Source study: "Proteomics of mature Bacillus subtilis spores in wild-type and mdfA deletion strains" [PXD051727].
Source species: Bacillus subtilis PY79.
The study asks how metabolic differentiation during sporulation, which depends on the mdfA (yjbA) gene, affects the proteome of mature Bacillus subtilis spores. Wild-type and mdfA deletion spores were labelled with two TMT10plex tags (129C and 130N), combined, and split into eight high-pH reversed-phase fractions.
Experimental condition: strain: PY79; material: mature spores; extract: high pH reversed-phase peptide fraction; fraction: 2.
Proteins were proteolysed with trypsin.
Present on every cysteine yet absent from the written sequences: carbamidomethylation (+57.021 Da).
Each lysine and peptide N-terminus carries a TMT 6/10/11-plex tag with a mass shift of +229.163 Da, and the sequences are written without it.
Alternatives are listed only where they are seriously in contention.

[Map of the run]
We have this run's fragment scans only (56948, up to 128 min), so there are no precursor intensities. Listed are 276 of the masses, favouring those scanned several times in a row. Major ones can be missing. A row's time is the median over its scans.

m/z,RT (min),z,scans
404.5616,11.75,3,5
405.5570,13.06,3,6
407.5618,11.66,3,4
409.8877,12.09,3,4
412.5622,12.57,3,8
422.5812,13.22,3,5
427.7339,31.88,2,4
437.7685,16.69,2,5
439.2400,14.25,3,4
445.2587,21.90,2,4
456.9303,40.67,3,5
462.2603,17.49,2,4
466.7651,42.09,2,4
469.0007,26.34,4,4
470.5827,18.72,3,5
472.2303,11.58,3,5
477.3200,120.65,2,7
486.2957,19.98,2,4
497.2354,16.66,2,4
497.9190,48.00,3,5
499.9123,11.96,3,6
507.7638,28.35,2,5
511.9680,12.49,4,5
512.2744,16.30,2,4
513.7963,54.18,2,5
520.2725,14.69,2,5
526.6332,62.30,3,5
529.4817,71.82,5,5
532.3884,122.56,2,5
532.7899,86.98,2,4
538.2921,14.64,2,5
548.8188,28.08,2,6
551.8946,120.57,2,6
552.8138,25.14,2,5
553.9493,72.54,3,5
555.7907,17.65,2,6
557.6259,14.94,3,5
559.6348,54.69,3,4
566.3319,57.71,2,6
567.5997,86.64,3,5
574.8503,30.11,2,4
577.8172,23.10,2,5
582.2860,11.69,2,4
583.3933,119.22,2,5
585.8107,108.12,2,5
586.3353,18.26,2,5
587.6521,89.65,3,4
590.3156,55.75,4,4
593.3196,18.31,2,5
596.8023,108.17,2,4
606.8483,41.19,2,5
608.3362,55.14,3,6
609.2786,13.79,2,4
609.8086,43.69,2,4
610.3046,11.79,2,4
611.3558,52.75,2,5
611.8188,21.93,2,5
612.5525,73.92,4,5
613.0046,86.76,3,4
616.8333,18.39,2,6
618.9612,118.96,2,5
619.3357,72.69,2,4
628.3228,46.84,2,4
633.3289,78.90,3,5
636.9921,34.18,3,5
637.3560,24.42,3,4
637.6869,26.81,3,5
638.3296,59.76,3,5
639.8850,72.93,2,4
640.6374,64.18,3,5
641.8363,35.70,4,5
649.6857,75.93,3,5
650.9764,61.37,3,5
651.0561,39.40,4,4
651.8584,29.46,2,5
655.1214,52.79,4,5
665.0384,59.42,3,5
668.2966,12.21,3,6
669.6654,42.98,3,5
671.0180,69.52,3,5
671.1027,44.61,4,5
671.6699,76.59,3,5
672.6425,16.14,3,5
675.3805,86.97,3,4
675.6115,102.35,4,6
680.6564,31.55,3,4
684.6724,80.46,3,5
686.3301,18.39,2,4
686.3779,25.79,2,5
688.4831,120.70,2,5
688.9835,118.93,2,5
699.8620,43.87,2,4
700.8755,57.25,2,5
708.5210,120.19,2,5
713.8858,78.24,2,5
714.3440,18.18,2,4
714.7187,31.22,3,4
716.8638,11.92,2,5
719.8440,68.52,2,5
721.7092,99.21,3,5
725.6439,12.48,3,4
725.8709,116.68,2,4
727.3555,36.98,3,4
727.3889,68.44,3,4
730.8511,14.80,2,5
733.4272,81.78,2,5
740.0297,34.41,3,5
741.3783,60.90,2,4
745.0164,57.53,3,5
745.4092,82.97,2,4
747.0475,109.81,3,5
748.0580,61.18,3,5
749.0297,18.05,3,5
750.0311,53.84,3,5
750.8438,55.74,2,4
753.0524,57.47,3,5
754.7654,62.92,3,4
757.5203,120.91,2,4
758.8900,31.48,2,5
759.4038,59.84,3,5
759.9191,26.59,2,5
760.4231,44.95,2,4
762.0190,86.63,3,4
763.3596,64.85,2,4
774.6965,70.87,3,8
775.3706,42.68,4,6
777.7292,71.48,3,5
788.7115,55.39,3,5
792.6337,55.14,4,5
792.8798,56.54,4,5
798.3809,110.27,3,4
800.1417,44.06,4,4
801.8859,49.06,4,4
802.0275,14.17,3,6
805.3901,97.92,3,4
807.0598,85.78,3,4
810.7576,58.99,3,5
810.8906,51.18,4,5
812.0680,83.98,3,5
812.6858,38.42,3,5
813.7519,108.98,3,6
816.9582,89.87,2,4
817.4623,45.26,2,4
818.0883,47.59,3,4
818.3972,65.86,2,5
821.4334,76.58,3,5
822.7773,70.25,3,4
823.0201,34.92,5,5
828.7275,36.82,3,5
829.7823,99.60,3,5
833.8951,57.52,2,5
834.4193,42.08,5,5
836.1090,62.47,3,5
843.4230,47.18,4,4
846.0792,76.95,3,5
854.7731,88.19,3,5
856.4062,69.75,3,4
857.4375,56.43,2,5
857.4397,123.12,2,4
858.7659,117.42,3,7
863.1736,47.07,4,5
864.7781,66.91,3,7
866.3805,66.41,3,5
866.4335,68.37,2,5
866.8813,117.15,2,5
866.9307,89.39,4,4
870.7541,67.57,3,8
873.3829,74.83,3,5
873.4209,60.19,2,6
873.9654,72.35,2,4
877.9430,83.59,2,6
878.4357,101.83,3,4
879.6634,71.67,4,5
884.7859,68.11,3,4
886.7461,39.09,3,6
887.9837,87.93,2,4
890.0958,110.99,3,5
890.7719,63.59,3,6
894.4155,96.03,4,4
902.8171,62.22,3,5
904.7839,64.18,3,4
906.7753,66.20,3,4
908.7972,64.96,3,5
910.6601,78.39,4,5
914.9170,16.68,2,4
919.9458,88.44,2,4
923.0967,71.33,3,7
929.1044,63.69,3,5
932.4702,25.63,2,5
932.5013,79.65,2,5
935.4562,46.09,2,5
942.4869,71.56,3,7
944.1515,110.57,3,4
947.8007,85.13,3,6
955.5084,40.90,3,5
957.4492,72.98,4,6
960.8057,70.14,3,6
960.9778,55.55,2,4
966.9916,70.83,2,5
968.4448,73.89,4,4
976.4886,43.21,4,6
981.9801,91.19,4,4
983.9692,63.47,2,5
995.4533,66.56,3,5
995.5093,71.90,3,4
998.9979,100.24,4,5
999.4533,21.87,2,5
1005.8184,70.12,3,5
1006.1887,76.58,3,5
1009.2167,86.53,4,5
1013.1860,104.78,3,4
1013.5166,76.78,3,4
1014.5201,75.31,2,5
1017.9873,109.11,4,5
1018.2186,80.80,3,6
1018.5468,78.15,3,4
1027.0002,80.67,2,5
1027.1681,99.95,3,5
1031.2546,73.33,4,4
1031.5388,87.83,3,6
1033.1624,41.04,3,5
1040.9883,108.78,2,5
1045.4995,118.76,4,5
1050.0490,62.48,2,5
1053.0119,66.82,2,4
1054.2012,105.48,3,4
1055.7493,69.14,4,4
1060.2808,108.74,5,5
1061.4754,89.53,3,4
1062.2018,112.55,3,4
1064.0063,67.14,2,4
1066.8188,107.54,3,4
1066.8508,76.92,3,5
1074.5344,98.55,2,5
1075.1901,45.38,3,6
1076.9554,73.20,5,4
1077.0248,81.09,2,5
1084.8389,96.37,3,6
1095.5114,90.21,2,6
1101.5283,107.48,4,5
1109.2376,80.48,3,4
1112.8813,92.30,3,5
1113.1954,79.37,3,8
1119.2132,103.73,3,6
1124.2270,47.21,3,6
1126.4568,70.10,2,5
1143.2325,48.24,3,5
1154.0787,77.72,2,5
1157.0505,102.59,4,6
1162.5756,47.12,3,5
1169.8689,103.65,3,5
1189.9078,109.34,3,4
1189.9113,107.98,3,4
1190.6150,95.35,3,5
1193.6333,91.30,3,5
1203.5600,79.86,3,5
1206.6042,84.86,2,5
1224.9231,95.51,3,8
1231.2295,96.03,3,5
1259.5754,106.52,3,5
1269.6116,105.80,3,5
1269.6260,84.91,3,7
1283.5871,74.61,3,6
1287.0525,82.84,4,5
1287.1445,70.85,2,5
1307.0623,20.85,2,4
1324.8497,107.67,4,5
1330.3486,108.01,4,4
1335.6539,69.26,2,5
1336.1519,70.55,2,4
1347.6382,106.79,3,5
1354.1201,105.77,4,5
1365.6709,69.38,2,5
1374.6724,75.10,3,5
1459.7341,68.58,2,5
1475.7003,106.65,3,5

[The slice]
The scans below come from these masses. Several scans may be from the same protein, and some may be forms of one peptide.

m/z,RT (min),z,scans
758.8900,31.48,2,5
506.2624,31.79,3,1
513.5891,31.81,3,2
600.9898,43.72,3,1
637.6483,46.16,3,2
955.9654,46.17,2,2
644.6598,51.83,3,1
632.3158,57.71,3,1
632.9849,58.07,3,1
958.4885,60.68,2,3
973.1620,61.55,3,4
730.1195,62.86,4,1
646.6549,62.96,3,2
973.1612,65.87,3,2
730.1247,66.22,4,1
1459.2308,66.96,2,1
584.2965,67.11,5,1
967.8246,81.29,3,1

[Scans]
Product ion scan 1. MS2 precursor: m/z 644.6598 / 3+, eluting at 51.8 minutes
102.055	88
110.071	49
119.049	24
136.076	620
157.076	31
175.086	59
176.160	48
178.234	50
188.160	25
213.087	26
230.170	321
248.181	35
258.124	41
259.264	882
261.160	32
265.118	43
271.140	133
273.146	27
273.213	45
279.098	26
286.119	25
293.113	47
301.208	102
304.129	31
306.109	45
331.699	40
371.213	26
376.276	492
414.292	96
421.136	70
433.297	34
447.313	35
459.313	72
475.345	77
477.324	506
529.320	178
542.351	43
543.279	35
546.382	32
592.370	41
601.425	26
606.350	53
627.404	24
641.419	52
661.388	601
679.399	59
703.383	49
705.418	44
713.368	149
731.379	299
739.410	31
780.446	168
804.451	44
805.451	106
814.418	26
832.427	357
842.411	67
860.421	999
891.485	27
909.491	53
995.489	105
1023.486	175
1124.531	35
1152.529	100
Interpreted peaks: 376.28 y1 +K, 477.32 y2 +T, 679.40 y3 +W[Oxidation], 780.45 y4 +T, 909.49 y5 +E, 301.21 b1 +A, 414.29 b2 +L, 529.32 b3 +D, 731.38 b5 +DS, 860.42 b6 +E, 1023.49 b7 +Y, 1152.53 b8 +E, 459.31 y2-H2O, 661.39 y3-H2O, 891.49 y5-H2O, 713.37 b5-H2O, 842.41 b6-H2O, 273.21 a1, 703.38 a5, 832.43 a6, 995.49 a7, 1124.53 a8, 265.12 internal EY-CO, 286.12 internal TW[Oxidation]-H2O, 293.11 internal EY, 304.13 internal TW[Oxidation], 102.06 immonium E, 136.08 immonium Y, 230.17 cleaved tag
Peptide call: ALDDSEYETW[Oxidation]TK
Probability correct: 0.90

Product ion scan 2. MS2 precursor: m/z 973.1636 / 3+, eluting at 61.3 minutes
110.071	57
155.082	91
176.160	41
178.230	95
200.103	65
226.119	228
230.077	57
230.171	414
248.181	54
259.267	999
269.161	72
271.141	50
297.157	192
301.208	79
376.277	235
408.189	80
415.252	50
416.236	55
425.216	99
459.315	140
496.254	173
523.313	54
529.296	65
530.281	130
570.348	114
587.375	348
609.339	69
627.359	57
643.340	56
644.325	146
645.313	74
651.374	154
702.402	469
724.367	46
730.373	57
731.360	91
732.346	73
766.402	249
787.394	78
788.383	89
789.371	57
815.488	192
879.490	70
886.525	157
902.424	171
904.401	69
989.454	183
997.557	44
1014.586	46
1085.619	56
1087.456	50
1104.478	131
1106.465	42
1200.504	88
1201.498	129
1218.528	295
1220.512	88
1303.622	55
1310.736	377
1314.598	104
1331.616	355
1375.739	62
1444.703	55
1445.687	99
Interpreted peaks: 376.28 y1 +K, 523.31 y2 +M[Oxidation], 651.37 y3 +Q, 766.40 y4 +D, 879.49 y5 +I, 301.21 b1 +A, 416.24 b2 +N[Deamidated], 530.28 b3 +N, 644.33 b4 +N, 731.36 b5 +S, 788.38 b6 +G, 902.42 b7 +N, 989.45 b8 +S, 1104.48 b9 +N[Deamidated], 1218.53 b10 +N, 1331.62 b11 +L, 1444.70 b12 +L, 459.32 y2-CH4SO, 587.38 y3-CH4SO, 702.40 y4-CH4SO, 815.49 y5-CH4SO, 886.53 y6-CH4SO, 1014.59 y7-CH4SO, 1085.62 y8-CH4SO, 1310.74 y11-CH4SO, 1087.46 b9-NH3, 1200.50 b10-H2O, 1201.50 b10-NH3, 1314.60 b11-NH3, 1303.62 a11, 200.10 internal GAA, 226.12 internal PGA, 271.14 internal AAQ, 297.16 internal PGAA, 425.22 internal PGAAQ, 496.25 internal PGAAQA, 230.17 cleaved tag
Peptide call: AN[Deamidated]NNSGNSN[Deamidated]NLLVPGAAQAIDQM[Oxidation]K
Probability correct: 0.35
Close rivals: ANN[Deamidated]NSGNSN[Deamidated]NLLVPGAAQAIDQM[Oxidation]K, probability 0.35; ANNN[Deamidated]SGNSN[Deamidated]NLLVPGAAQAIDQM[Oxidation]K, probability 0.15; ANNNSGN[Deamidated]SN[Deamidated]NLLVPGAAQAIDQM[Oxidation]K, probability 0.10

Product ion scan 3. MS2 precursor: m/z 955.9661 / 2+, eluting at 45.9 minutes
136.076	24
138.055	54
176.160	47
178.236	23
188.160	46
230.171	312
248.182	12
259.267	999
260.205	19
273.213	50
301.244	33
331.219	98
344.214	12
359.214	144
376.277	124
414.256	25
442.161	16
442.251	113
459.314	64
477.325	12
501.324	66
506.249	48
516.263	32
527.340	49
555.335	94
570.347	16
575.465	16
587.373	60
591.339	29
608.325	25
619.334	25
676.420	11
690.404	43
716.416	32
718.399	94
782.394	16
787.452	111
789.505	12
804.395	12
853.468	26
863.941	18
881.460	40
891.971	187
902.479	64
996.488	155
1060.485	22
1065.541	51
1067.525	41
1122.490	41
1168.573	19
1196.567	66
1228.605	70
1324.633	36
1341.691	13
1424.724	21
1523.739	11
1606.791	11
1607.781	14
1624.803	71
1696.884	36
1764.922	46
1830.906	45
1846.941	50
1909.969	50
Interpreted peaks: 376.28 y1 +K, 359.21 b1 +E, 506.25 b2 +M[Oxidation], 619.33 b3 +I, 782.39 b4 +Y, 1060.49 b6 +YD, 459.31 y2-CH4SO, 587.37 y3-CH4SO, 716.42 y4-CH4SO, 787.45 y5-CH4SO, 902.48 y6-CH4SO, 1065.54 y7-CH4SO, 1228.61 y8-CH4SO, 1341.69 y9-CH4SO, 442.25 b2-CH4SO, 555.34 b3-CH4SO, 718.40 b4-CH4SO, 881.46 b5-CH4SO, 996.49 b6-CH4SO, 1067.53 b7-CH4SO, 1196.57 b8-CH4SO, 1324.63 b9-CH4SO, 331.22 a1, 591.34 a3, 136.08 immonium Y, 230.17 cleaved tag
Peptide call: EM[Oxidation]IYYDAEQM[Oxidation]K
Probability correct: 0.90

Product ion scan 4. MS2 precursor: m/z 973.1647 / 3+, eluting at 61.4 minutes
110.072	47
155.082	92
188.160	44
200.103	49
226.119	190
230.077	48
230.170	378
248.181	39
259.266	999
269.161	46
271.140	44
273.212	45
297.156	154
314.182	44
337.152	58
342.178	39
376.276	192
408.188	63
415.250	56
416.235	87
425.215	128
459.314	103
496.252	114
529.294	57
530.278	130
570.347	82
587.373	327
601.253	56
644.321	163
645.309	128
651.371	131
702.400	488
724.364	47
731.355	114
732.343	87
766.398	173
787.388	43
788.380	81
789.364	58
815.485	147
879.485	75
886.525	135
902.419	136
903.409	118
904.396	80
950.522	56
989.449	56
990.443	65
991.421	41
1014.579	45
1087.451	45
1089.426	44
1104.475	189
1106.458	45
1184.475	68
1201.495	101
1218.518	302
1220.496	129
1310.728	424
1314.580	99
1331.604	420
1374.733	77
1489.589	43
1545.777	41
Interpreted peaks: 376.28 y1 +K, 651.37 y3 +QM[Oxidation], 766.40 y4 +D, 879.49 y5 +I, 950.52 y6 +A, 1374.73 y11, 416.24 b2 +AN[Deamidated], 530.28 b3 +N, 644.32 b4 +N, 731.36 b5 +S, 788.38 b6 +G, 902.42 b7 +N, 989.45 b8 +S, 1104.48 b9 +N[Deamidated], 1218.52 b10 +N, 1331.60 b11 +L, 459.31 y2-CH4SO, 587.37 y3-CH4SO, 702.40 y4-CH4SO, 815.49 y5-CH4SO, 886.53 y6-CH4SO, 1014.58 y7-CH4SO, 1310.73 y11-CH4SO, 1087.45 b9-NH3, 1201.50 b10-NH3, 1314.58 b11-NH3, 273.21 a1, 200.10 internal GAA, 226.12 internal PGA, 271.14 internal AAQ, 297.16 internal PGAA, 342.18 internal AAQA, 425.22 internal PGAAQ, 496.25 internal PGAAQA, 230.17 cleaved tag
Peptide call: AN[Deamidated]NNSGNSN[Deamidated]NLLVPGAAQAIDQM[Oxidation]K
Probability correct: 0.40
Close rivals: ANN[Deamidated]NSGNSN[Deamidated]NLLVPGAAQAIDQM[Oxidation]K, probability 0.35; ANNN[Deamidated]SGNSN[Deamidated]NLLVPGAAQAIDQM[Oxidation]K, probability 0.15

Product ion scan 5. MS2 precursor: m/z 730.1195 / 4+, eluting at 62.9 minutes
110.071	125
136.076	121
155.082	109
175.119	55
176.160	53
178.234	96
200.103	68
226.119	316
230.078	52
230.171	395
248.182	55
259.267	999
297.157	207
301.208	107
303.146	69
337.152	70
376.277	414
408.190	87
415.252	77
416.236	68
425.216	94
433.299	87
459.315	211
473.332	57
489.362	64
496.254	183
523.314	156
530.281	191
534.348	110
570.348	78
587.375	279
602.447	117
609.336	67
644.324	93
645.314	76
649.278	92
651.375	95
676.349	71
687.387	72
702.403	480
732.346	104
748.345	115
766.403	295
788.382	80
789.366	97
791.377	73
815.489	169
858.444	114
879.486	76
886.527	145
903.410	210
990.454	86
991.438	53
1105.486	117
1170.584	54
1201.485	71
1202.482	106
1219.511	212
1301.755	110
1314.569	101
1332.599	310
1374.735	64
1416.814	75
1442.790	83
Interpreted peaks: 376.28 y1 +K, 523.31 y2 +M[Oxidation], 651.38 y3 +Q, 766.40 y4 +D, 879.49 y5 +I, 1374.74 y11, 301.21 b1 +A, 415.25 b2 +N, 530.28 b3 +N[Deamidated], 645.31 b4 +N[Deamidated], 732.35 b5 +S, 789.37 b6 +G, 903.41 b7 +N, 990.45 b8 +S, 459.32 y2-CH4SO, 587.38 y3-CH4SO, 702.40 y4-CH4SO, 815.49 y5-CH4SO, 886.53 y6-CH4SO, 1201.49 b10-NH3, 1314.57 b11-NH3, 200.10 internal GAA, 226.12 internal PGA, 297.16 internal PGAA, 425.22 internal PGAAQ, 496.25 internal PGAAQA, 230.17 cleaved tag
Peptide call: ANN[Deamidated]N[Deamidated]SGNSNNLLVPGAAQAIDQM[Oxidation]K
Probability correct: 0.35
Close rivals: AN[Deamidated]NN[Deamidated]SGNSNNLLVPGAAQAIDQM[Oxidation]K, probability 0.35; ANN[Deamidated]NSGN[Deamidated]SNNLLVPGAAQAIDQM[Oxidation]K, probability 0.15; AN[Deamidated]NNSGN[Deamidated]SNNLLVPGAAQAIDQM[Oxidation]K, probability 0.10

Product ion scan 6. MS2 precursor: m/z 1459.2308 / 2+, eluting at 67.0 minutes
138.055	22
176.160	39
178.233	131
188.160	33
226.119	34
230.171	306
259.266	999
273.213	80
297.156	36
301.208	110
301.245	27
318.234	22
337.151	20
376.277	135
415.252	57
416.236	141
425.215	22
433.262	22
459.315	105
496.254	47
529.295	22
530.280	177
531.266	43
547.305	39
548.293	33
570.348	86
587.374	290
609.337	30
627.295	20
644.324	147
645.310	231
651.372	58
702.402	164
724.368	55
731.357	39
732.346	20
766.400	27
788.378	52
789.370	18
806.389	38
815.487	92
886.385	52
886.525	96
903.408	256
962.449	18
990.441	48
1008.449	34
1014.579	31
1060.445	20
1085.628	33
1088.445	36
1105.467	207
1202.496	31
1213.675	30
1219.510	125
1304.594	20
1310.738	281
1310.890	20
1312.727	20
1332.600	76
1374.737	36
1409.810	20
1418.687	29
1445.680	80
Interpreted peaks: 376.28 y1 +K, 651.37 y3 +QM[Oxidation], 766.40 y4 +D, 1374.74 y11, 301.21 b1 +A, 415.25 b2 +N, 529.30 b3 +N, 644.32 b4 +N[Deamidated], 731.36 b5 +S, 788.38 b6 +G, 903.41 b7 +N[Deamidated], 990.44 b8 +S, 459.32 y2-CH4SO, 587.37 y3-CH4SO, 702.40 y4-CH4SO, 815.49 y5-CH4SO, 886.53 y6-CH4SO, 1014.58 y7-CH4SO, 1085.63 y8-CH4SO, 1213.68 y10-CH4SO, 1310.74 y11-CH4SO, 1409.81 y12-CH4SO, 627.30 b4-NH3, 886.39 b7-NH3, 273.21 a1, 962.45 a8, 226.12 internal PGA, 297.16 internal PGAA, 425.22 internal PGAAQ, 496.25 internal PGAAQA, 230.17 cleaved tag
Peptide call: ANNN[Deamidated]SGN[Deamidated]SNNLLVPGAAQAIDQM[Oxidation]K
Probability correct: 0.35
Close rivals: ANN[Deamidated]NSGN[Deamidated]SNNLLVPGAAQAIDQM[Oxidation]K, probability 0.30; AN[Deamidated]NNSGN[Deamidated]SNNLLVPGAAQAIDQM[Oxidation]K, probability 0.20

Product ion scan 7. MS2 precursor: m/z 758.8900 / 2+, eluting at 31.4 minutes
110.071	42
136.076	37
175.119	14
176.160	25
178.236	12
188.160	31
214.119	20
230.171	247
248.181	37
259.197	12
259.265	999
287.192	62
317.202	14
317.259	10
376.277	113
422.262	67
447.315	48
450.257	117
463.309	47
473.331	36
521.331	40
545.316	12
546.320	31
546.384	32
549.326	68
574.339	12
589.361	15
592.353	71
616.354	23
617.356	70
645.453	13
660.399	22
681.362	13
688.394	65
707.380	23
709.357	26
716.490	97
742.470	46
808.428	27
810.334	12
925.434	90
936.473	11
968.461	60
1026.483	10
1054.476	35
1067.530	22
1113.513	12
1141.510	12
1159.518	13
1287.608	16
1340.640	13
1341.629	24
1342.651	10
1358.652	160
Interpreted peaks: 376.28 y1 +K, 463.31 y2 +S, 592.35 y3 +E, 707.38 y4 +D, 808.43 y5 +T, 968.46 y6 +C, 1067.53 y7 +V, 287.19 b1 +G, 450.26 b2 +Y, 549.33 b3 +V, 709.36 b4 +C, 925.43 b6 +TD, 1054.48 b7 +E, 1141.51 b8 +S, 574.34 y3-H2O, 259.20 a1, 422.26 a2, 521.33 a3, 681.36 a4, 1026.48 a7, 1113.51 a8, 136.08 immonium Y, 230.17 cleaved tag
Peptide call: GYVCTDESK
Probability correct: 0.99

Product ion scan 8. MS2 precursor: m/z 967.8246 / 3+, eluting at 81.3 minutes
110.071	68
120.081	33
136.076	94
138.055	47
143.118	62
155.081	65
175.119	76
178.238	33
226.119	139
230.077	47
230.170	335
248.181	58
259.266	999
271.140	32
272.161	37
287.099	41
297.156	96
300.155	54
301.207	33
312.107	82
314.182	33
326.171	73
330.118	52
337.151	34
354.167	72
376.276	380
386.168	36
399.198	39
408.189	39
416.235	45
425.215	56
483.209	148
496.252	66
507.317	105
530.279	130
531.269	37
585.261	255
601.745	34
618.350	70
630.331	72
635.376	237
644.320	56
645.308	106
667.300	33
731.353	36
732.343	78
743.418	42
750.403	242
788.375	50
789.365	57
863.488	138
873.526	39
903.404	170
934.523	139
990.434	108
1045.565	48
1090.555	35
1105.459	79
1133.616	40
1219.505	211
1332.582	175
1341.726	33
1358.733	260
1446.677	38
Interpreted peaks: 376.28 y1 +K, 507.32 y2 +M, 635.38 y3 +Q, 750.40 y4 +D, 863.49 y5 +I, 934.52 y6 +A, 1133.62 y8 +AQ, 1358.73 y11 +PGA, 301.21 b1 +A, 416.24 b2 +N[Deamidated], 530.28 b3 +N, 644.32 b4 +N, 731.35 b5 +S, 788.38 b6 +G, 903.40 b7 +N[Deamidated], 990.43 b8 +S, 618.35 y3-NH3, 1045.57 y7-NH3, 226.12 internal PGA, 271.14 internal AAQ, 297.16 internal PGAA, 300.16 internal AID, 425.22 internal PGAAQ, 496.25 internal PGAAQA, 230.17 cleaved tag
Peptide call: AN[Deamidated]NNSGN[Deamidated]SNNLLVPGAAQAIDQMK
Probability correct: 0.70
Close rivals: AN[Deamidated]NN[Deamidated]SGNSNNLLVPGAAQAIDQMK, probability 0.15

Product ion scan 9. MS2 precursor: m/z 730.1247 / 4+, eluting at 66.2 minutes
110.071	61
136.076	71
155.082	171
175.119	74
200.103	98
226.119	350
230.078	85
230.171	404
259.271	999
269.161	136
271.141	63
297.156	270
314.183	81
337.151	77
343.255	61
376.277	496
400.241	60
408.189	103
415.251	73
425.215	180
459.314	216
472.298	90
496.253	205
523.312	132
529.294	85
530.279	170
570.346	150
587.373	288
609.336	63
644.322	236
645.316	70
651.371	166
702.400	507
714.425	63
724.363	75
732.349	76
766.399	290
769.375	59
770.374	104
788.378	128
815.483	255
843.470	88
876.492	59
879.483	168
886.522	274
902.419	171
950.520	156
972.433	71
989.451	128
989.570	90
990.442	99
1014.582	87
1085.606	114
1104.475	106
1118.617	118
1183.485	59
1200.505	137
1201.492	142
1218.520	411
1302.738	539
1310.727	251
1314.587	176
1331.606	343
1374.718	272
Interpreted peaks: 376.28 y1 +K, 523.31 y2 +M[Oxidation], 651.37 y3 +Q, 766.40 y4 +D, 879.48 y5 +I, 950.52 y6 +A, 1374.72 y11, 415.25 b2 +AN, 530.28 b3 +N[Deamidated], 644.32 b4 +N, 788.38 b6 +SG, 902.42 b7 +N, 989.45 b8 +S, 1104.48 b9 +N[Deamidated], 1218.52 b10 +N, 1331.61 b11 +L, 459.31 y2-CH4SO, 587.37 y3-CH4SO, 702.40 y4-CH4SO, 815.48 y5-CH4SO, 886.52 y6-CH4SO, 1014.58 y7-CH4SO, 1310.73 y11-CH4SO, 972.43 b8-NH3, 1200.51 b10-H2O, 1201.49 b10-NH3, 1314.59 b11-NH3, 200.10 internal GAA, 226.12 internal PGA, 271.14 internal AAQ, 297.16 internal PGAA, 425.22 internal PGAAQ, 496.25 internal PGAAQA, 230.17 cleaved tag
Peptide call: ANN[Deamidated]NSGNSN[Deamidated]NLLVPGAAQAIDQM[Oxidation]K
Probability correct: 0.55
Close rivals: ANNN[Deamidated]SGNSN[Deamidated]NLLVPGAAQAIDQM[Oxidation]K, probability 0.30; ANN[Deamidated]NSGNSNN[Deamidated]LLVPGAAQAIDQM[Oxidation]K, probability 0.05

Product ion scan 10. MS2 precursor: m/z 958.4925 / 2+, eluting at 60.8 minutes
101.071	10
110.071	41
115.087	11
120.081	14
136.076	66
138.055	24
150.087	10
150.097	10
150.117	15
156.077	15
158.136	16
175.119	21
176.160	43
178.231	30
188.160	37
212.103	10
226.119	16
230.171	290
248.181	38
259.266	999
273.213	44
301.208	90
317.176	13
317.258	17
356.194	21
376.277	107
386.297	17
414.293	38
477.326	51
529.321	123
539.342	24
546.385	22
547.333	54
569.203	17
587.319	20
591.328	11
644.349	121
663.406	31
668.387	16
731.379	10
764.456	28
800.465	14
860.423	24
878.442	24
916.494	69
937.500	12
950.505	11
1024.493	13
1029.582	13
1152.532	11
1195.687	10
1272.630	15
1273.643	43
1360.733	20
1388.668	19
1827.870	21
Against scan 1, this peptide measures about 15.99 Da lighter. Shared peaks include scan 1's b1, b2, b3, b5, b6, b8, y1 and y2. Moved by the same mass: scan 1's y3 to 663.41, y4 to 764.46.
Interpreted peaks: 376.28 y1 +K, 477.33 y2 +T, 663.41 y3 +W, 764.46 y4 +T, 1272.63 y8, 301.21 b1 +A, 414.29 b2 +L, 529.32 b3 +D, 644.35 b4 +D, 731.38 b5 +S, 860.42 b6 +E, 1152.53 b8 +YE, 273.21 a1, 386.30 a2, 136.08 immonium Y, 230.17 cleaved tag
Peptide call: ALDDSEYETWTK
Probability correct: 0.99

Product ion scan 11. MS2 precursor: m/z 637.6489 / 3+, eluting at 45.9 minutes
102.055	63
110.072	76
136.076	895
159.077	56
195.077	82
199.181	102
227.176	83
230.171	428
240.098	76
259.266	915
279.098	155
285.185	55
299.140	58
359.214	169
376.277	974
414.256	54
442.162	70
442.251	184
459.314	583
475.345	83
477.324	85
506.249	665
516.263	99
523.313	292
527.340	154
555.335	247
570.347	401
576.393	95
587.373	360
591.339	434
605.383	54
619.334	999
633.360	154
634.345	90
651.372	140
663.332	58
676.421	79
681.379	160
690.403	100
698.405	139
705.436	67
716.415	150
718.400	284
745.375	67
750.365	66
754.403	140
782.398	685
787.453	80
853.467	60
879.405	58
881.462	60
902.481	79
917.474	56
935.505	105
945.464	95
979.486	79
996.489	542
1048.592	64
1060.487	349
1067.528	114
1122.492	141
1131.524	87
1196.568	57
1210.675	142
The same neutral mass as scan 3, in a different charge state and at about the same time. The peaks in common include that scan's b1, b2, b3, b4, b6 and y1.
Interpreted peaks: 376.28 y1 +K, 523.31 y2 +M[Oxidation], 651.37 y3 +Q, 359.21 b1 +E, 506.25 b2 +M[Oxidation], 619.33 b3 +I, 782.40 b4 +Y, 945.46 b5 +Y, 1060.49 b6 +D, 1131.52 b7 +A, 459.31 y2-CH4SO, 587.37 y3-CH4SO, 633.36 y3-H2O, 634.35 y3-NH3, 716.42 y4-CH4SO, 787.45 y5-CH4SO, 902.48 y6-CH4SO, 442.25 b2-CH4SO, 555.34 b3-CH4SO, 718.40 b4-CH4SO, 881.46 b5-CH4SO, 996.49 b6-CH4SO, 1067.53 b7-CH4SO, 1196.57 b8-CH4SO, 591.34 a3, 754.40 a4, 279.10 internal YD, 442.16 internal YYD, 102.06 immonium E, 136.08 immonium Y, 230.17 cleaved tag
Peptide call: EM[Oxidation]IYYDAEQM[Oxidation]K
Probability correct: 0.99

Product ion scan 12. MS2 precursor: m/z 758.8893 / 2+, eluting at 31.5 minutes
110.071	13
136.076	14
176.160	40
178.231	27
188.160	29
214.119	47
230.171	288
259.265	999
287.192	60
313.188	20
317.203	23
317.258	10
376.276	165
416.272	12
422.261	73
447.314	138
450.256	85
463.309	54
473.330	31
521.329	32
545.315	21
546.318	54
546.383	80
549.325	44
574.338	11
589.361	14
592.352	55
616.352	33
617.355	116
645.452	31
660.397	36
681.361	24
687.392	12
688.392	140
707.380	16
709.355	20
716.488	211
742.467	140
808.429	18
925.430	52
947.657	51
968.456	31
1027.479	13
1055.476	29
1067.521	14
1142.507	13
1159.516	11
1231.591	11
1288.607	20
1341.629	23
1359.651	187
Same precursor as scan 7 and at about the same time. Recurring here: scan 7's b6, y1, y2, y3, y4, y5, y6 and y7.
Interpreted peaks: 376.28 y1 +K, 463.31 y2 +S, 592.35 y3 +E, 707.38 y4 +D, 808.43 y5 +T, 968.46 y6 +C, 1067.52 y7 +V, 287.19 b1 +G, 450.26 b2 +Y, 549.33 b3 +V, 709.36 b4 +C, 925.43 b6 +TD, 574.34 y3-H2O, 422.26 a2, 521.33 a3, 681.36 a4, 136.08 immonium Y, 230.17 cleaved tag
Peptide call: GYVCTDESK
Probability correct: 0.99

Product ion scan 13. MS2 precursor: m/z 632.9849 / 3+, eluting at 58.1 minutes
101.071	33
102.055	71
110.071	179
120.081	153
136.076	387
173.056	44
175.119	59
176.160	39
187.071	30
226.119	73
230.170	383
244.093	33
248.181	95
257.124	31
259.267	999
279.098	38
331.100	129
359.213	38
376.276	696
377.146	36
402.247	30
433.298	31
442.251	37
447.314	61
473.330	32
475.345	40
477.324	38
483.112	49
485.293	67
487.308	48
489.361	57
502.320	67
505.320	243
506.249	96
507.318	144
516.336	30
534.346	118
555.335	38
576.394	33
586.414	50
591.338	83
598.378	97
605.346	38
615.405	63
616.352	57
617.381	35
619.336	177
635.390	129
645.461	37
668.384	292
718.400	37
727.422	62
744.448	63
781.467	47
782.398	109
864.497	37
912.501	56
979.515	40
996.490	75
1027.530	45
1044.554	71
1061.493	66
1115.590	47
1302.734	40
Interpreted peaks: 376.28 y1 +K, 507.32 y2 +M, 359.21 b1 +E, 506.25 b2 +M[Oxidation], 619.34 b3 +I, 782.40 b4 +Y, 442.25 b2-CH4SO, 555.34 b3-CH4SO, 718.40 b4-CH4SO, 996.49 b6-CH4SO, 591.34 a3, 101.07 immonium Q, 102.06 immonium E, 136.08 immonium Y, 230.17 cleaved tag
Peptide call: EM[Oxidation]IYYDAEQMK isolated at M+2
Probability correct: 0.99

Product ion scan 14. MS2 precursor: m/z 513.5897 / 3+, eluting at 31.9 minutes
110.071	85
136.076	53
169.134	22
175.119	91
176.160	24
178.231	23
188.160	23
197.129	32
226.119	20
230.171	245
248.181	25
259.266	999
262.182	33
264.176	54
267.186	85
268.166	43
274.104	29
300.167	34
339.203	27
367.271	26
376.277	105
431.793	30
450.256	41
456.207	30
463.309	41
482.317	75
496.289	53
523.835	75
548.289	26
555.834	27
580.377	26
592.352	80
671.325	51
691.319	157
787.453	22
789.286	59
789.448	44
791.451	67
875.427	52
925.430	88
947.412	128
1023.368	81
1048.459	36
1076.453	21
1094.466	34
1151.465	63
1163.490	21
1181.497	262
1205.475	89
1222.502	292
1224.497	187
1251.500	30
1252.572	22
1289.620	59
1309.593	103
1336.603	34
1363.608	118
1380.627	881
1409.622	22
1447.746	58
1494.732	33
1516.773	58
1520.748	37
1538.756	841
Interpreted peaks: 376.28 y1 +K, 463.31 y2 +S, 592.35 y3 +E, 1252.57 y8, 450.26 b2 +GY, 947.41 b6, 1076.45 b7 +E, 1163.49 b8 +S, 1048.46 a7, 1538.76 precursor, 136.08 immonium Y, 230.17 cleaved tag
Peptide call: GYVCTDESK with a sodium ion in place of a proton (+21.982 Da) (unlocalised)
Probability correct: 0.40

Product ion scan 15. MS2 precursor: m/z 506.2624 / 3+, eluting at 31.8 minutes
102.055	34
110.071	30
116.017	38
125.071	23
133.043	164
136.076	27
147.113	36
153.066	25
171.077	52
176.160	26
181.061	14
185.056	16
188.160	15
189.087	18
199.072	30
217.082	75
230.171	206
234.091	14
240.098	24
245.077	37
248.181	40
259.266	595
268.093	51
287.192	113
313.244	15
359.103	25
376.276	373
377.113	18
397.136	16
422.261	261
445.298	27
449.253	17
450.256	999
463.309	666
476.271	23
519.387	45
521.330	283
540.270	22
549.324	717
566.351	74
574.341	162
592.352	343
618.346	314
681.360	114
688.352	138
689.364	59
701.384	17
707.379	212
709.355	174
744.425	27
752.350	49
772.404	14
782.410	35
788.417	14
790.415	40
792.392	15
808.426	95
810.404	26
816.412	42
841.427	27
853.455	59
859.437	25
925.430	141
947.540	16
The same neutral mass as scan 7, at another charge and at about the same time. Recurring here: that scan's b3, b4, b6, y1, y2, y3, y4 and y5.
Interpreted peaks: 376.28 y1 +K, 463.31 y2 +S, 592.35 y3 +E, 707.38 y4 +D, 808.43 y5 +T, 287.19 b1 +G, 450.26 b2 +Y, 549.32 b3 +V, 709.36 b4 +C, 810.40 b5 +T, 925.43 b6 +D, 445.30 y2-H2O, 574.34 y3-H2O, 689.36 y4-H2O, 790.42 y5-H2O, 792.39 b5-H2O, 422.26 a2, 521.33 a3, 681.36 a4, 782.41 a5, 189.09 internal TD-CO, 199.07 internal TD-H2O, 217.08 internal TD, 245.08 internal DE, 359.10 internal CTD-H2O, 377.11 internal CTD, 102.06 immonium E, 133.04 immonium C(cam), 136.08 immonium Y, 230.17 cleaved tag
Peptide call: GYVCTDESK
Probability correct: 0.99

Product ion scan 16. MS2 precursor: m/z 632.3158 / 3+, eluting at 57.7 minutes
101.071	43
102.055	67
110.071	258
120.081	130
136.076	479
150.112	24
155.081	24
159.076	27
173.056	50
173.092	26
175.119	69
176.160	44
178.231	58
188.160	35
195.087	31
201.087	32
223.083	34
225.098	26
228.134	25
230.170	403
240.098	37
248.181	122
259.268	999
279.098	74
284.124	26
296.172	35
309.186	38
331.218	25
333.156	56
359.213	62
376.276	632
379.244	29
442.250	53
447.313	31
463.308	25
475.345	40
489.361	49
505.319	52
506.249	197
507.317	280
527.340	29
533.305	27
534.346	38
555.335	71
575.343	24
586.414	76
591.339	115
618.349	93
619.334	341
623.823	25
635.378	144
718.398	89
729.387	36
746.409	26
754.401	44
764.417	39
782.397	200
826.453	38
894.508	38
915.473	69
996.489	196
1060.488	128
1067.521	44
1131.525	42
Compared with scan 3, the neutral mass is about 15.99 Da lighter. The peaks in common include that scan's b1, b2, b3, b4, b6 and y1.
Interpreted peaks: 376.28 y1 +K, 507.32 y2 +M, 635.38 y3 +Q, 764.42 y4 +E, 359.21 b1 +E, 506.25 b2 +M[Oxidation], 619.33 b3 +I, 782.40 b4 +Y, 1060.49 b6 +YD, 1131.53 b7 +A, 618.35 y3-NH3, 746.41 y4-H2O, 442.25 b2-CH4SO, 555.34 b3-CH4SO, 718.40 b4-CH4SO, 996.49 b6-CH4SO, 1067.52 b7-CH4SO, 331.22 a1, 591.34 a3, 754.40 a4, 173.09 internal AE-CO, 201.09 internal AE, 279.10 internal YD, 101.07 immonium Q, 102.06 immonium E, 136.08 immonium Y, 230.17 cleaved tag
Peptide call: EM[Oxidation]IYYDAEQMK
Probability correct: 0.99

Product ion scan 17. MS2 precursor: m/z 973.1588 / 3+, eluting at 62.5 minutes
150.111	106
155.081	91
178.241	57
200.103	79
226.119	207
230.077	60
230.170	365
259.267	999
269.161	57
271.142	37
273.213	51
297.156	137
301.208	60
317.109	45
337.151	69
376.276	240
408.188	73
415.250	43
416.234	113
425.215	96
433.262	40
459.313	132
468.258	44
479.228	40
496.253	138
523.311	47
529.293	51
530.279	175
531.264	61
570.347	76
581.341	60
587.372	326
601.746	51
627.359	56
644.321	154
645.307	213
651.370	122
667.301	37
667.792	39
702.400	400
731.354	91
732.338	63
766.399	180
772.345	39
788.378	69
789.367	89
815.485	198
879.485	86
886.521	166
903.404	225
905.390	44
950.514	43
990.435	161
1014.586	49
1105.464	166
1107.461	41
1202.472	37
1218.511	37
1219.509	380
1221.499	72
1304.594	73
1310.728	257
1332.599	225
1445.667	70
Interpreted peaks: 376.28 y1 +K, 523.31 y2 +M[Oxidation], 651.37 y3 +Q, 766.40 y4 +D, 879.49 y5 +I, 950.51 y6 +A, 301.21 b1 +A, 416.23 b2 +N[Deamidated], 530.28 b3 +N, 644.32 b4 +N, 731.35 b5 +S, 788.38 b6 +G, 903.40 b7 +N[Deamidated], 990.44 b8 +S, 1218.51 b10 +NN, 459.31 y2-CH4SO, 587.37 y3-CH4SO, 702.40 y4-CH4SO, 815.49 y5-CH4SO, 886.52 y6-CH4SO, 1014.59 y7-CH4SO, 1310.73 y11-CH4SO, 273.21 a1, 200.10 internal GAA, 226.12 internal PGA, 271.14 internal AAQ, 297.16 internal PGAA, 317.11 internal N[Deamidated]SN, 425.22 internal PGAAQ, 496.25 internal PGAAQA, 230.17 cleaved tag
Peptide call: AN[Deamidated]NNSGN[Deamidated]SNNLLVPGAAQAIDQM[Oxidation]K
Probability correct: 0.25
Close rivals: ANN[Deamidated]NSGN[Deamidated]SNNLLVPGAAQAIDQM[Oxidation]K, probability 0.25; AN[Deamidated]NN[Deamidated]SGNSNNLLVPGAAQAIDQM[Oxidation]K, probability 0.15; ANN[Deamidated]N[Deamidated]SGNSNNLLVPGAAQAIDQM[Oxidation]K, probability 0.15

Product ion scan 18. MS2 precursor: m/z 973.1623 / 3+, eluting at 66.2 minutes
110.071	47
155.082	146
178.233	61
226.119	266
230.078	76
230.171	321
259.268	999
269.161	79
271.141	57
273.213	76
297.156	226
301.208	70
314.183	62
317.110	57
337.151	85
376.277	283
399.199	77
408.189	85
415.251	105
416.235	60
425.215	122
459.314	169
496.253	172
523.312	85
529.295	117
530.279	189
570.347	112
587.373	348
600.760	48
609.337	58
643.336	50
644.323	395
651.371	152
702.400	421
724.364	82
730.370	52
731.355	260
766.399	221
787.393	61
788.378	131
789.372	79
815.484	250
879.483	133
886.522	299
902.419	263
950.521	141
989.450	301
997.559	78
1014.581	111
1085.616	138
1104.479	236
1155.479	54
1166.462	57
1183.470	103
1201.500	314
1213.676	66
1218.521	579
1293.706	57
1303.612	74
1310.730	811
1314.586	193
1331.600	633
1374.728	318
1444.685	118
Interpreted peaks: 376.28 y1 +K, 523.31 y2 +M[Oxidation], 651.37 y3 +Q, 766.40 y4 +D, 879.48 y5 +I, 950.52 y6 +A, 1374.73 y11, 301.21 b1 +A, 416.24 b2 +N[Deamidated], 530.28 b3 +N, 644.32 b4 +N, 731.36 b5 +S, 788.38 b6 +G, 902.42 b7 +N, 989.45 b8 +S, 1104.48 b9 +N[Deamidated], 1218.52 b10 +N, 1331.60 b11 +L, 1444.69 b12 +L, 459.31 y2-CH4SO, 587.37 y3-CH4SO, 702.40 y4-CH4SO, 815.48 y5-CH4SO, 886.52 y6-CH4SO, 1014.58 y7-CH4SO, 1085.62 y8-CH4SO, 1213.68 y10-CH4SO, 1310.73 y11-CH4SO, 1201.50 b10-NH3, 1314.59 b11-NH3, 273.21 a1, 1303.61 a11, 155.08 internal PG, 226.12 internal PGA, 230.08 internal N[Deamidated]N, 271.14 internal AAQ, 297.16 internal PGAA, 317.11 internal NSN[Deamidated], 425.22 internal PGAAQ, 496.25 internal PGAAQA, 230.17 cleaved tag
Peptide call: AN[Deamidated]NNSGNSN[Deamidated]NLLVPGAAQAIDQM[Oxidation]K
Probability correct: 0.35
Close rivals: ANN[Deamidated]NSGNSN[Deamidated]NLLVPGAAQAIDQM[Oxidation]K, probability 0.30; ANNN[Deamidated]SGNSN[Deamidated]NLLVPGAAQAIDQM[Oxidation]K, probability 0.25

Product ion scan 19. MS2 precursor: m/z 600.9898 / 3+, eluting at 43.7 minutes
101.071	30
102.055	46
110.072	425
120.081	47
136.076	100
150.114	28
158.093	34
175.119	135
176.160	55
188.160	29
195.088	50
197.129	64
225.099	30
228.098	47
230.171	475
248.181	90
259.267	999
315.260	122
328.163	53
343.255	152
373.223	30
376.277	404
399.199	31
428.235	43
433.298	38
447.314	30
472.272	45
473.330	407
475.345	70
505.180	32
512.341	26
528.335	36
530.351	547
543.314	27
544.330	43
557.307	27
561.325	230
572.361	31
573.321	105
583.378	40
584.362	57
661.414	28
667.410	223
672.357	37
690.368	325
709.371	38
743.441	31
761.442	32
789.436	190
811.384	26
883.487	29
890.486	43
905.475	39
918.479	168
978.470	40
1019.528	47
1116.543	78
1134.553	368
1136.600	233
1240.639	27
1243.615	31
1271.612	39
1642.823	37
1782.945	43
Interpreted peaks: 376.28 y1 +K, 473.33 y2 +P, 530.35 y3 +G, 667.41 y4 +H, 883.49 y6 +TD, 1240.64 y9 +EVE, 343.26 b1 +I, 561.33 b2 +W[Dioxidation], 690.37 b3 +E, 789.44 b4 +V, 918.48 b5 +E, 1019.53 b6 +T, 1134.55 b7 +D, 1271.61 b8 +H, 512.34 y3-H2O, 543.31 b2-H2O, 672.36 b3-H2O, 1116.54 b7-H2O, 315.26 a1, 761.44 a4, 890.49 a5, 1243.62 a8, 195.09 internal HG, 102.06 immonium E, 110.07 immonium H, 230.17 cleaved tag
Peptide call: IW[Dioxidation]EVETDHGPK
Probability correct: 0.90

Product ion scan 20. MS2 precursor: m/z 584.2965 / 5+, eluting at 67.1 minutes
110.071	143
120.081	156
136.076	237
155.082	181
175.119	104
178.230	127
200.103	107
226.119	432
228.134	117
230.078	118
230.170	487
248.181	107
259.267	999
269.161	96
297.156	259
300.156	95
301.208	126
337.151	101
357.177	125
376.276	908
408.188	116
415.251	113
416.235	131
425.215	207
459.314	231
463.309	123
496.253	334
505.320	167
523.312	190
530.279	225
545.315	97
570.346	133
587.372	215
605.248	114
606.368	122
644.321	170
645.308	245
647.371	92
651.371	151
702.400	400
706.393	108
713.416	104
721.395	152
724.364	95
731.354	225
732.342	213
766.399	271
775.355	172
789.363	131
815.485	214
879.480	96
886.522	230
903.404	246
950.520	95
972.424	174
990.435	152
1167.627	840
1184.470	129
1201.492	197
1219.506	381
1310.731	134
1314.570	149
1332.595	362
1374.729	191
Interpreted peaks: 376.28 y1 +K, 523.31 y2 +M[Oxidation], 651.37 y3 +Q, 766.40 y4 +D, 879.48 y5 +I, 950.52 y6 +A, 1374.73 y11, 301.21 b1 +A, 415.25 b2 +N, 530.28 b3 +N[Deamidated], 645.31 b4 +N[Deamidated], 732.34 b5 +S, 789.36 b6 +G, 903.40 b7 +N, 990.44 b8 +S, 459.31 y2-CH4SO, 587.37 y3-CH4SO, 702.40 y4-CH4SO, 815.49 y5-CH4SO, 886.52 y6-CH4SO, 1310.73 y11-CH4SO, 972.42 b8-H2O, 1201.49 b10-NH3, 1314.57 b11-NH3, 200.10 internal GAA, 226.12 internal PGA, 297.16 internal PGAA, 300.16 internal AID, 357.18 internal IDQ, 425.22 internal PGAAQ, 496.25 internal PGAAQA, 230.17 cleaved tag
Peptide call: ANN[Deamidated]N[Deamidated]SGNSNNLLVPGAAQAIDQM[Oxidation]K
Probability correct: 0.35
Close rivals: AN[Deamidated]NN[Deamidated]SGNSNNLLVPGAAQAIDQM[Oxidation]K, probability 0.30; ANN[Deamidated]NSGN[Deamidated]SNNLLVPGAAQAIDQM[Oxidation]K, probability 0.15; AN[Deamidated]NNSGN[Deamidated]SNNLLVPGAAQAIDQM[Oxidation]K, probability 0.10

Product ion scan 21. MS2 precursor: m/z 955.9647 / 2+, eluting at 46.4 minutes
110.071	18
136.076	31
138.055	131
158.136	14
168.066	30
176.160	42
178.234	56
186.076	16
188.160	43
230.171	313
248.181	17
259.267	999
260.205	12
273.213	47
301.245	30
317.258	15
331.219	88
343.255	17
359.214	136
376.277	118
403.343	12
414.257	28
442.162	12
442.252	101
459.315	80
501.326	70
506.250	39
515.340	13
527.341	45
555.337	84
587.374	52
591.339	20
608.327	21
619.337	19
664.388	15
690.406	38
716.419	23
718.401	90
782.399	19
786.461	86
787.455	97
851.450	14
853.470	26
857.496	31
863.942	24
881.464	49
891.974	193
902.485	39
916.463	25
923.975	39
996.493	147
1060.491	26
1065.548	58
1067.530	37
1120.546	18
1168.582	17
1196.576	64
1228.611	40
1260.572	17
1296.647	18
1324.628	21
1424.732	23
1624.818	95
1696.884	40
The same precursor as scan 3. The peaks in common include that scan's b1, b2, b3, b4, b6 and y1.
Interpreted peaks: 376.28 y1 +K, 851.45 y5, 359.21 b1 +E, 506.25 b2 +M[Oxidation], 619.34 b3 +I, 782.40 b4 +Y, 1060.49 b6 +YD, 1260.57 b8 +AE, 459.32 y2-CH4SO, 587.37 y3-CH4SO, 716.42 y4-CH4SO, 787.46 y5-CH4SO, 902.49 y6-CH4SO, 1065.55 y7-CH4SO, 1228.61 y8-CH4SO, 442.25 b2-CH4SO, 555.34 b3-CH4SO, 718.40 b4-CH4SO, 881.46 b5-CH4SO, 996.49 b6-CH4SO, 1067.53 b7-CH4SO, 1196.58 b8-CH4SO, 1324.63 b9-CH4SO, 331.22 a1, 591.34 a3, 923.98 precursor-CH4SO^2, 136.08 immonium Y, 230.17 cleaved tag
Peptide call: EM[Oxidation]IYYDAEQM[Oxidation]K
Probability correct: 0.90

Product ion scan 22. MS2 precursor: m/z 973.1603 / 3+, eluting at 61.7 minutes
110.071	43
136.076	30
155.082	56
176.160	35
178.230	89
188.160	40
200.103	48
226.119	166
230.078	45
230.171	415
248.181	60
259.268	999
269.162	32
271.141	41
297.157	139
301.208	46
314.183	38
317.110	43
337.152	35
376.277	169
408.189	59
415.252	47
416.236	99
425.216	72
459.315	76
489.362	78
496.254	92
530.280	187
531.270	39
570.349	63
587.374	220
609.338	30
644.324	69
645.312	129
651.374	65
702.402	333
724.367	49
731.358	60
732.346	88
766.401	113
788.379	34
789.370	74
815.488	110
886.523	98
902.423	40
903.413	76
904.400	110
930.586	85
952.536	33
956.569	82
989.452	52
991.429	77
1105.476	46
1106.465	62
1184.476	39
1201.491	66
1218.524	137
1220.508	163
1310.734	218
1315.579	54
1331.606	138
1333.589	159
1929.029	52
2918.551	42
Interpreted peaks: 376.28 y1 +K, 651.37 y3 +QM[Oxidation], 766.40 y4 +D, 1929.03 y16, 301.21 b1 +A, 415.25 b2 +N, 530.28 b3 +N[Deamidated], 644.32 b4 +N, 731.36 b5 +S, 788.38 b6 +G, 902.42 b7 +N, 989.45 b8 +S, 1218.52 b10 +NN[Deamidated], 1331.61 b11 +L, 459.32 y2-CH4SO, 587.37 y3-CH4SO, 702.40 y4-CH4SO, 815.49 y5-CH4SO, 886.52 y6-CH4SO, 1310.73 y11-CH4SO, 1201.49 b10-NH3, 230.17 cleaved tag
Peptide call: ANN[Deamidated]NSGNSNN[Deamidated]LLVPGAAQAIDQM[Oxidation]K
Probability correct: 0.40
Close rivals: AN[Deamidated]NNSGNSNN[Deamidated]LLVPGAAQAIDQM[Oxidation]K, probability 0.30; ANN[Deamidated]NSGNSN[Deamidated]NLLVPGAAQAIDQM[Oxidation]K, probability 0.15; AN[Deamidated]NNSGNSN[Deamidated]NLLVPGAAQAIDQM[Oxidation]K, probability 0.10

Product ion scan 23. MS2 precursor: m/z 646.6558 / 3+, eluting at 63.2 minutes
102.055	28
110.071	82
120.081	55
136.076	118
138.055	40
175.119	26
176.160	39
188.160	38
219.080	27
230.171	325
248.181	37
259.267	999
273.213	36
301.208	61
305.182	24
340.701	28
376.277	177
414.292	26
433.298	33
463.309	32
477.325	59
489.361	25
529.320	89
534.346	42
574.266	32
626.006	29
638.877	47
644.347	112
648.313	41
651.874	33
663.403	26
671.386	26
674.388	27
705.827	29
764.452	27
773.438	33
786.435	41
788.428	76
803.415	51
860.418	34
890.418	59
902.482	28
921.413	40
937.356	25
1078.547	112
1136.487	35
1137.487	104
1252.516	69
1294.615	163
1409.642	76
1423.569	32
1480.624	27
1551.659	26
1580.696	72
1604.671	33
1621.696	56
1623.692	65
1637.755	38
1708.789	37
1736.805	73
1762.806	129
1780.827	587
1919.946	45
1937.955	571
Against scan 10, the neutral mass is about 21.98 Da heavier. The peaks in common include that scan's b2, b3, b4, b6, y1, y2, y3 and y4. Moved by the same mass: that scan's y8 to 1294.62.
Interpreted peaks: 376.28 y1 +K, 477.33 y2 +T, 663.40 y3 +W, 764.45 y4 +T, 1078.55 y6 +YE[Cation:Na], 1294.62 y8 +SE, 1409.64 y9 +D, 1637.76 y11 +LD, 301.21 b1 +A, 414.29 b2 +L, 529.32 b3 +D, 644.35 b4 +D, 860.42 b6 +SE, 273.21 a1, 1937.96 precursor, 102.06 immonium E, 136.08 immonium Y, 230.17 cleaved tag
Peptide call: ALDDSEYETWTK and a sodium ion in place of a proton (+21.982 Da), position not fixed by the fragments
Probability correct: 0.90

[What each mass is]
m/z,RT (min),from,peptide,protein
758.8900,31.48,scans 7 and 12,GYVCTDESK,cotS
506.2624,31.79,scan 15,GYVCTDESK,cotS
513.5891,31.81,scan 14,GYVCTDESK with a sodium ion in place of a proton (+21.982 Da) (unlocalised) (only a guess),"cotS, if the peptide is right"
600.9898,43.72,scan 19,IW[Dioxidation]EVETDHGPK,cotS
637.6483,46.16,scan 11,EM[Oxidation]IYYDAEQM[Oxidation]K,cotS
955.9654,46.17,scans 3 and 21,EM[Oxidation]IYYDAEQM[Oxidation]K,cotS
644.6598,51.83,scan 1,ALDDSEYETW[Oxidation]TK,cotS
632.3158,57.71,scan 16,EM[Oxidation]IYYDAEQMK,cotS
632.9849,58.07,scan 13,EM[Oxidation]IYYDAEQMK isolated at M+2,cotS
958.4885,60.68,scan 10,ALDDSEYETWTK,cotS
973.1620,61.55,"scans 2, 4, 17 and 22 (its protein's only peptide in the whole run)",AN[Deamidated]NNSGNSN[Deamidated]NLLVPGAAQAIDQM[Oxidation]K (site uncertain),sspA (rests on one peptide)
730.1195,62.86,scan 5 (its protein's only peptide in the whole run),ANN[Deamidated]N[Deamidated]SGNSNNLLVPGAAQAIDQM[Oxidation]K (site uncertain),sspA (rests on one peptide)
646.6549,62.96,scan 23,"ALDDSEYETWTK and a sodium ion in place of a proton (+21.982 Da), position not fixed by the fragments",cotS
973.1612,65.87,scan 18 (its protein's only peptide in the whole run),AN[Deamidated]NNSGNSN[Deamidated]NLLVPGAAQAIDQM[Oxidation]K (site uncertain),sspA (rests on one peptide)
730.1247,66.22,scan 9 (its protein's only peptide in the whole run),ANN[Deamidated]NSGNSN[Deamidated]NLLVPGAAQAIDQM[Oxidation]K (site uncertain),sspA (rests on one peptide)
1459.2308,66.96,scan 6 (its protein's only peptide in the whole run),ANNN[Deamidated]SGN[Deamidated]SNNLLVPGAAQAIDQM[Oxidation]K (site uncertain),sspA (rests on one peptide)
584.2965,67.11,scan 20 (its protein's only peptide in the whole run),ANN[Deamidated]N[Deamidated]SGNSNNLLVPGAAQAIDQM[Oxidation]K (site uncertain),sspA (rests on one peptide)
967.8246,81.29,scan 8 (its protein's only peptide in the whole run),AN[Deamidated]NNSGN[Deamidated]SNNLLVPGAAQAIDQMK (site uncertain),sspA (rests on one peptide)

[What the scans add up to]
- Scans 1, 3, 7, 10, 11, 12, 13, 15, 16, 19, 21 and 23: 4 peptides of Spore coat protein S (cotS, P46914). These scans cover residues 36-46, 105-115, 130-138 and 193-204 of its 351 residues. Scan 14 may belong here too.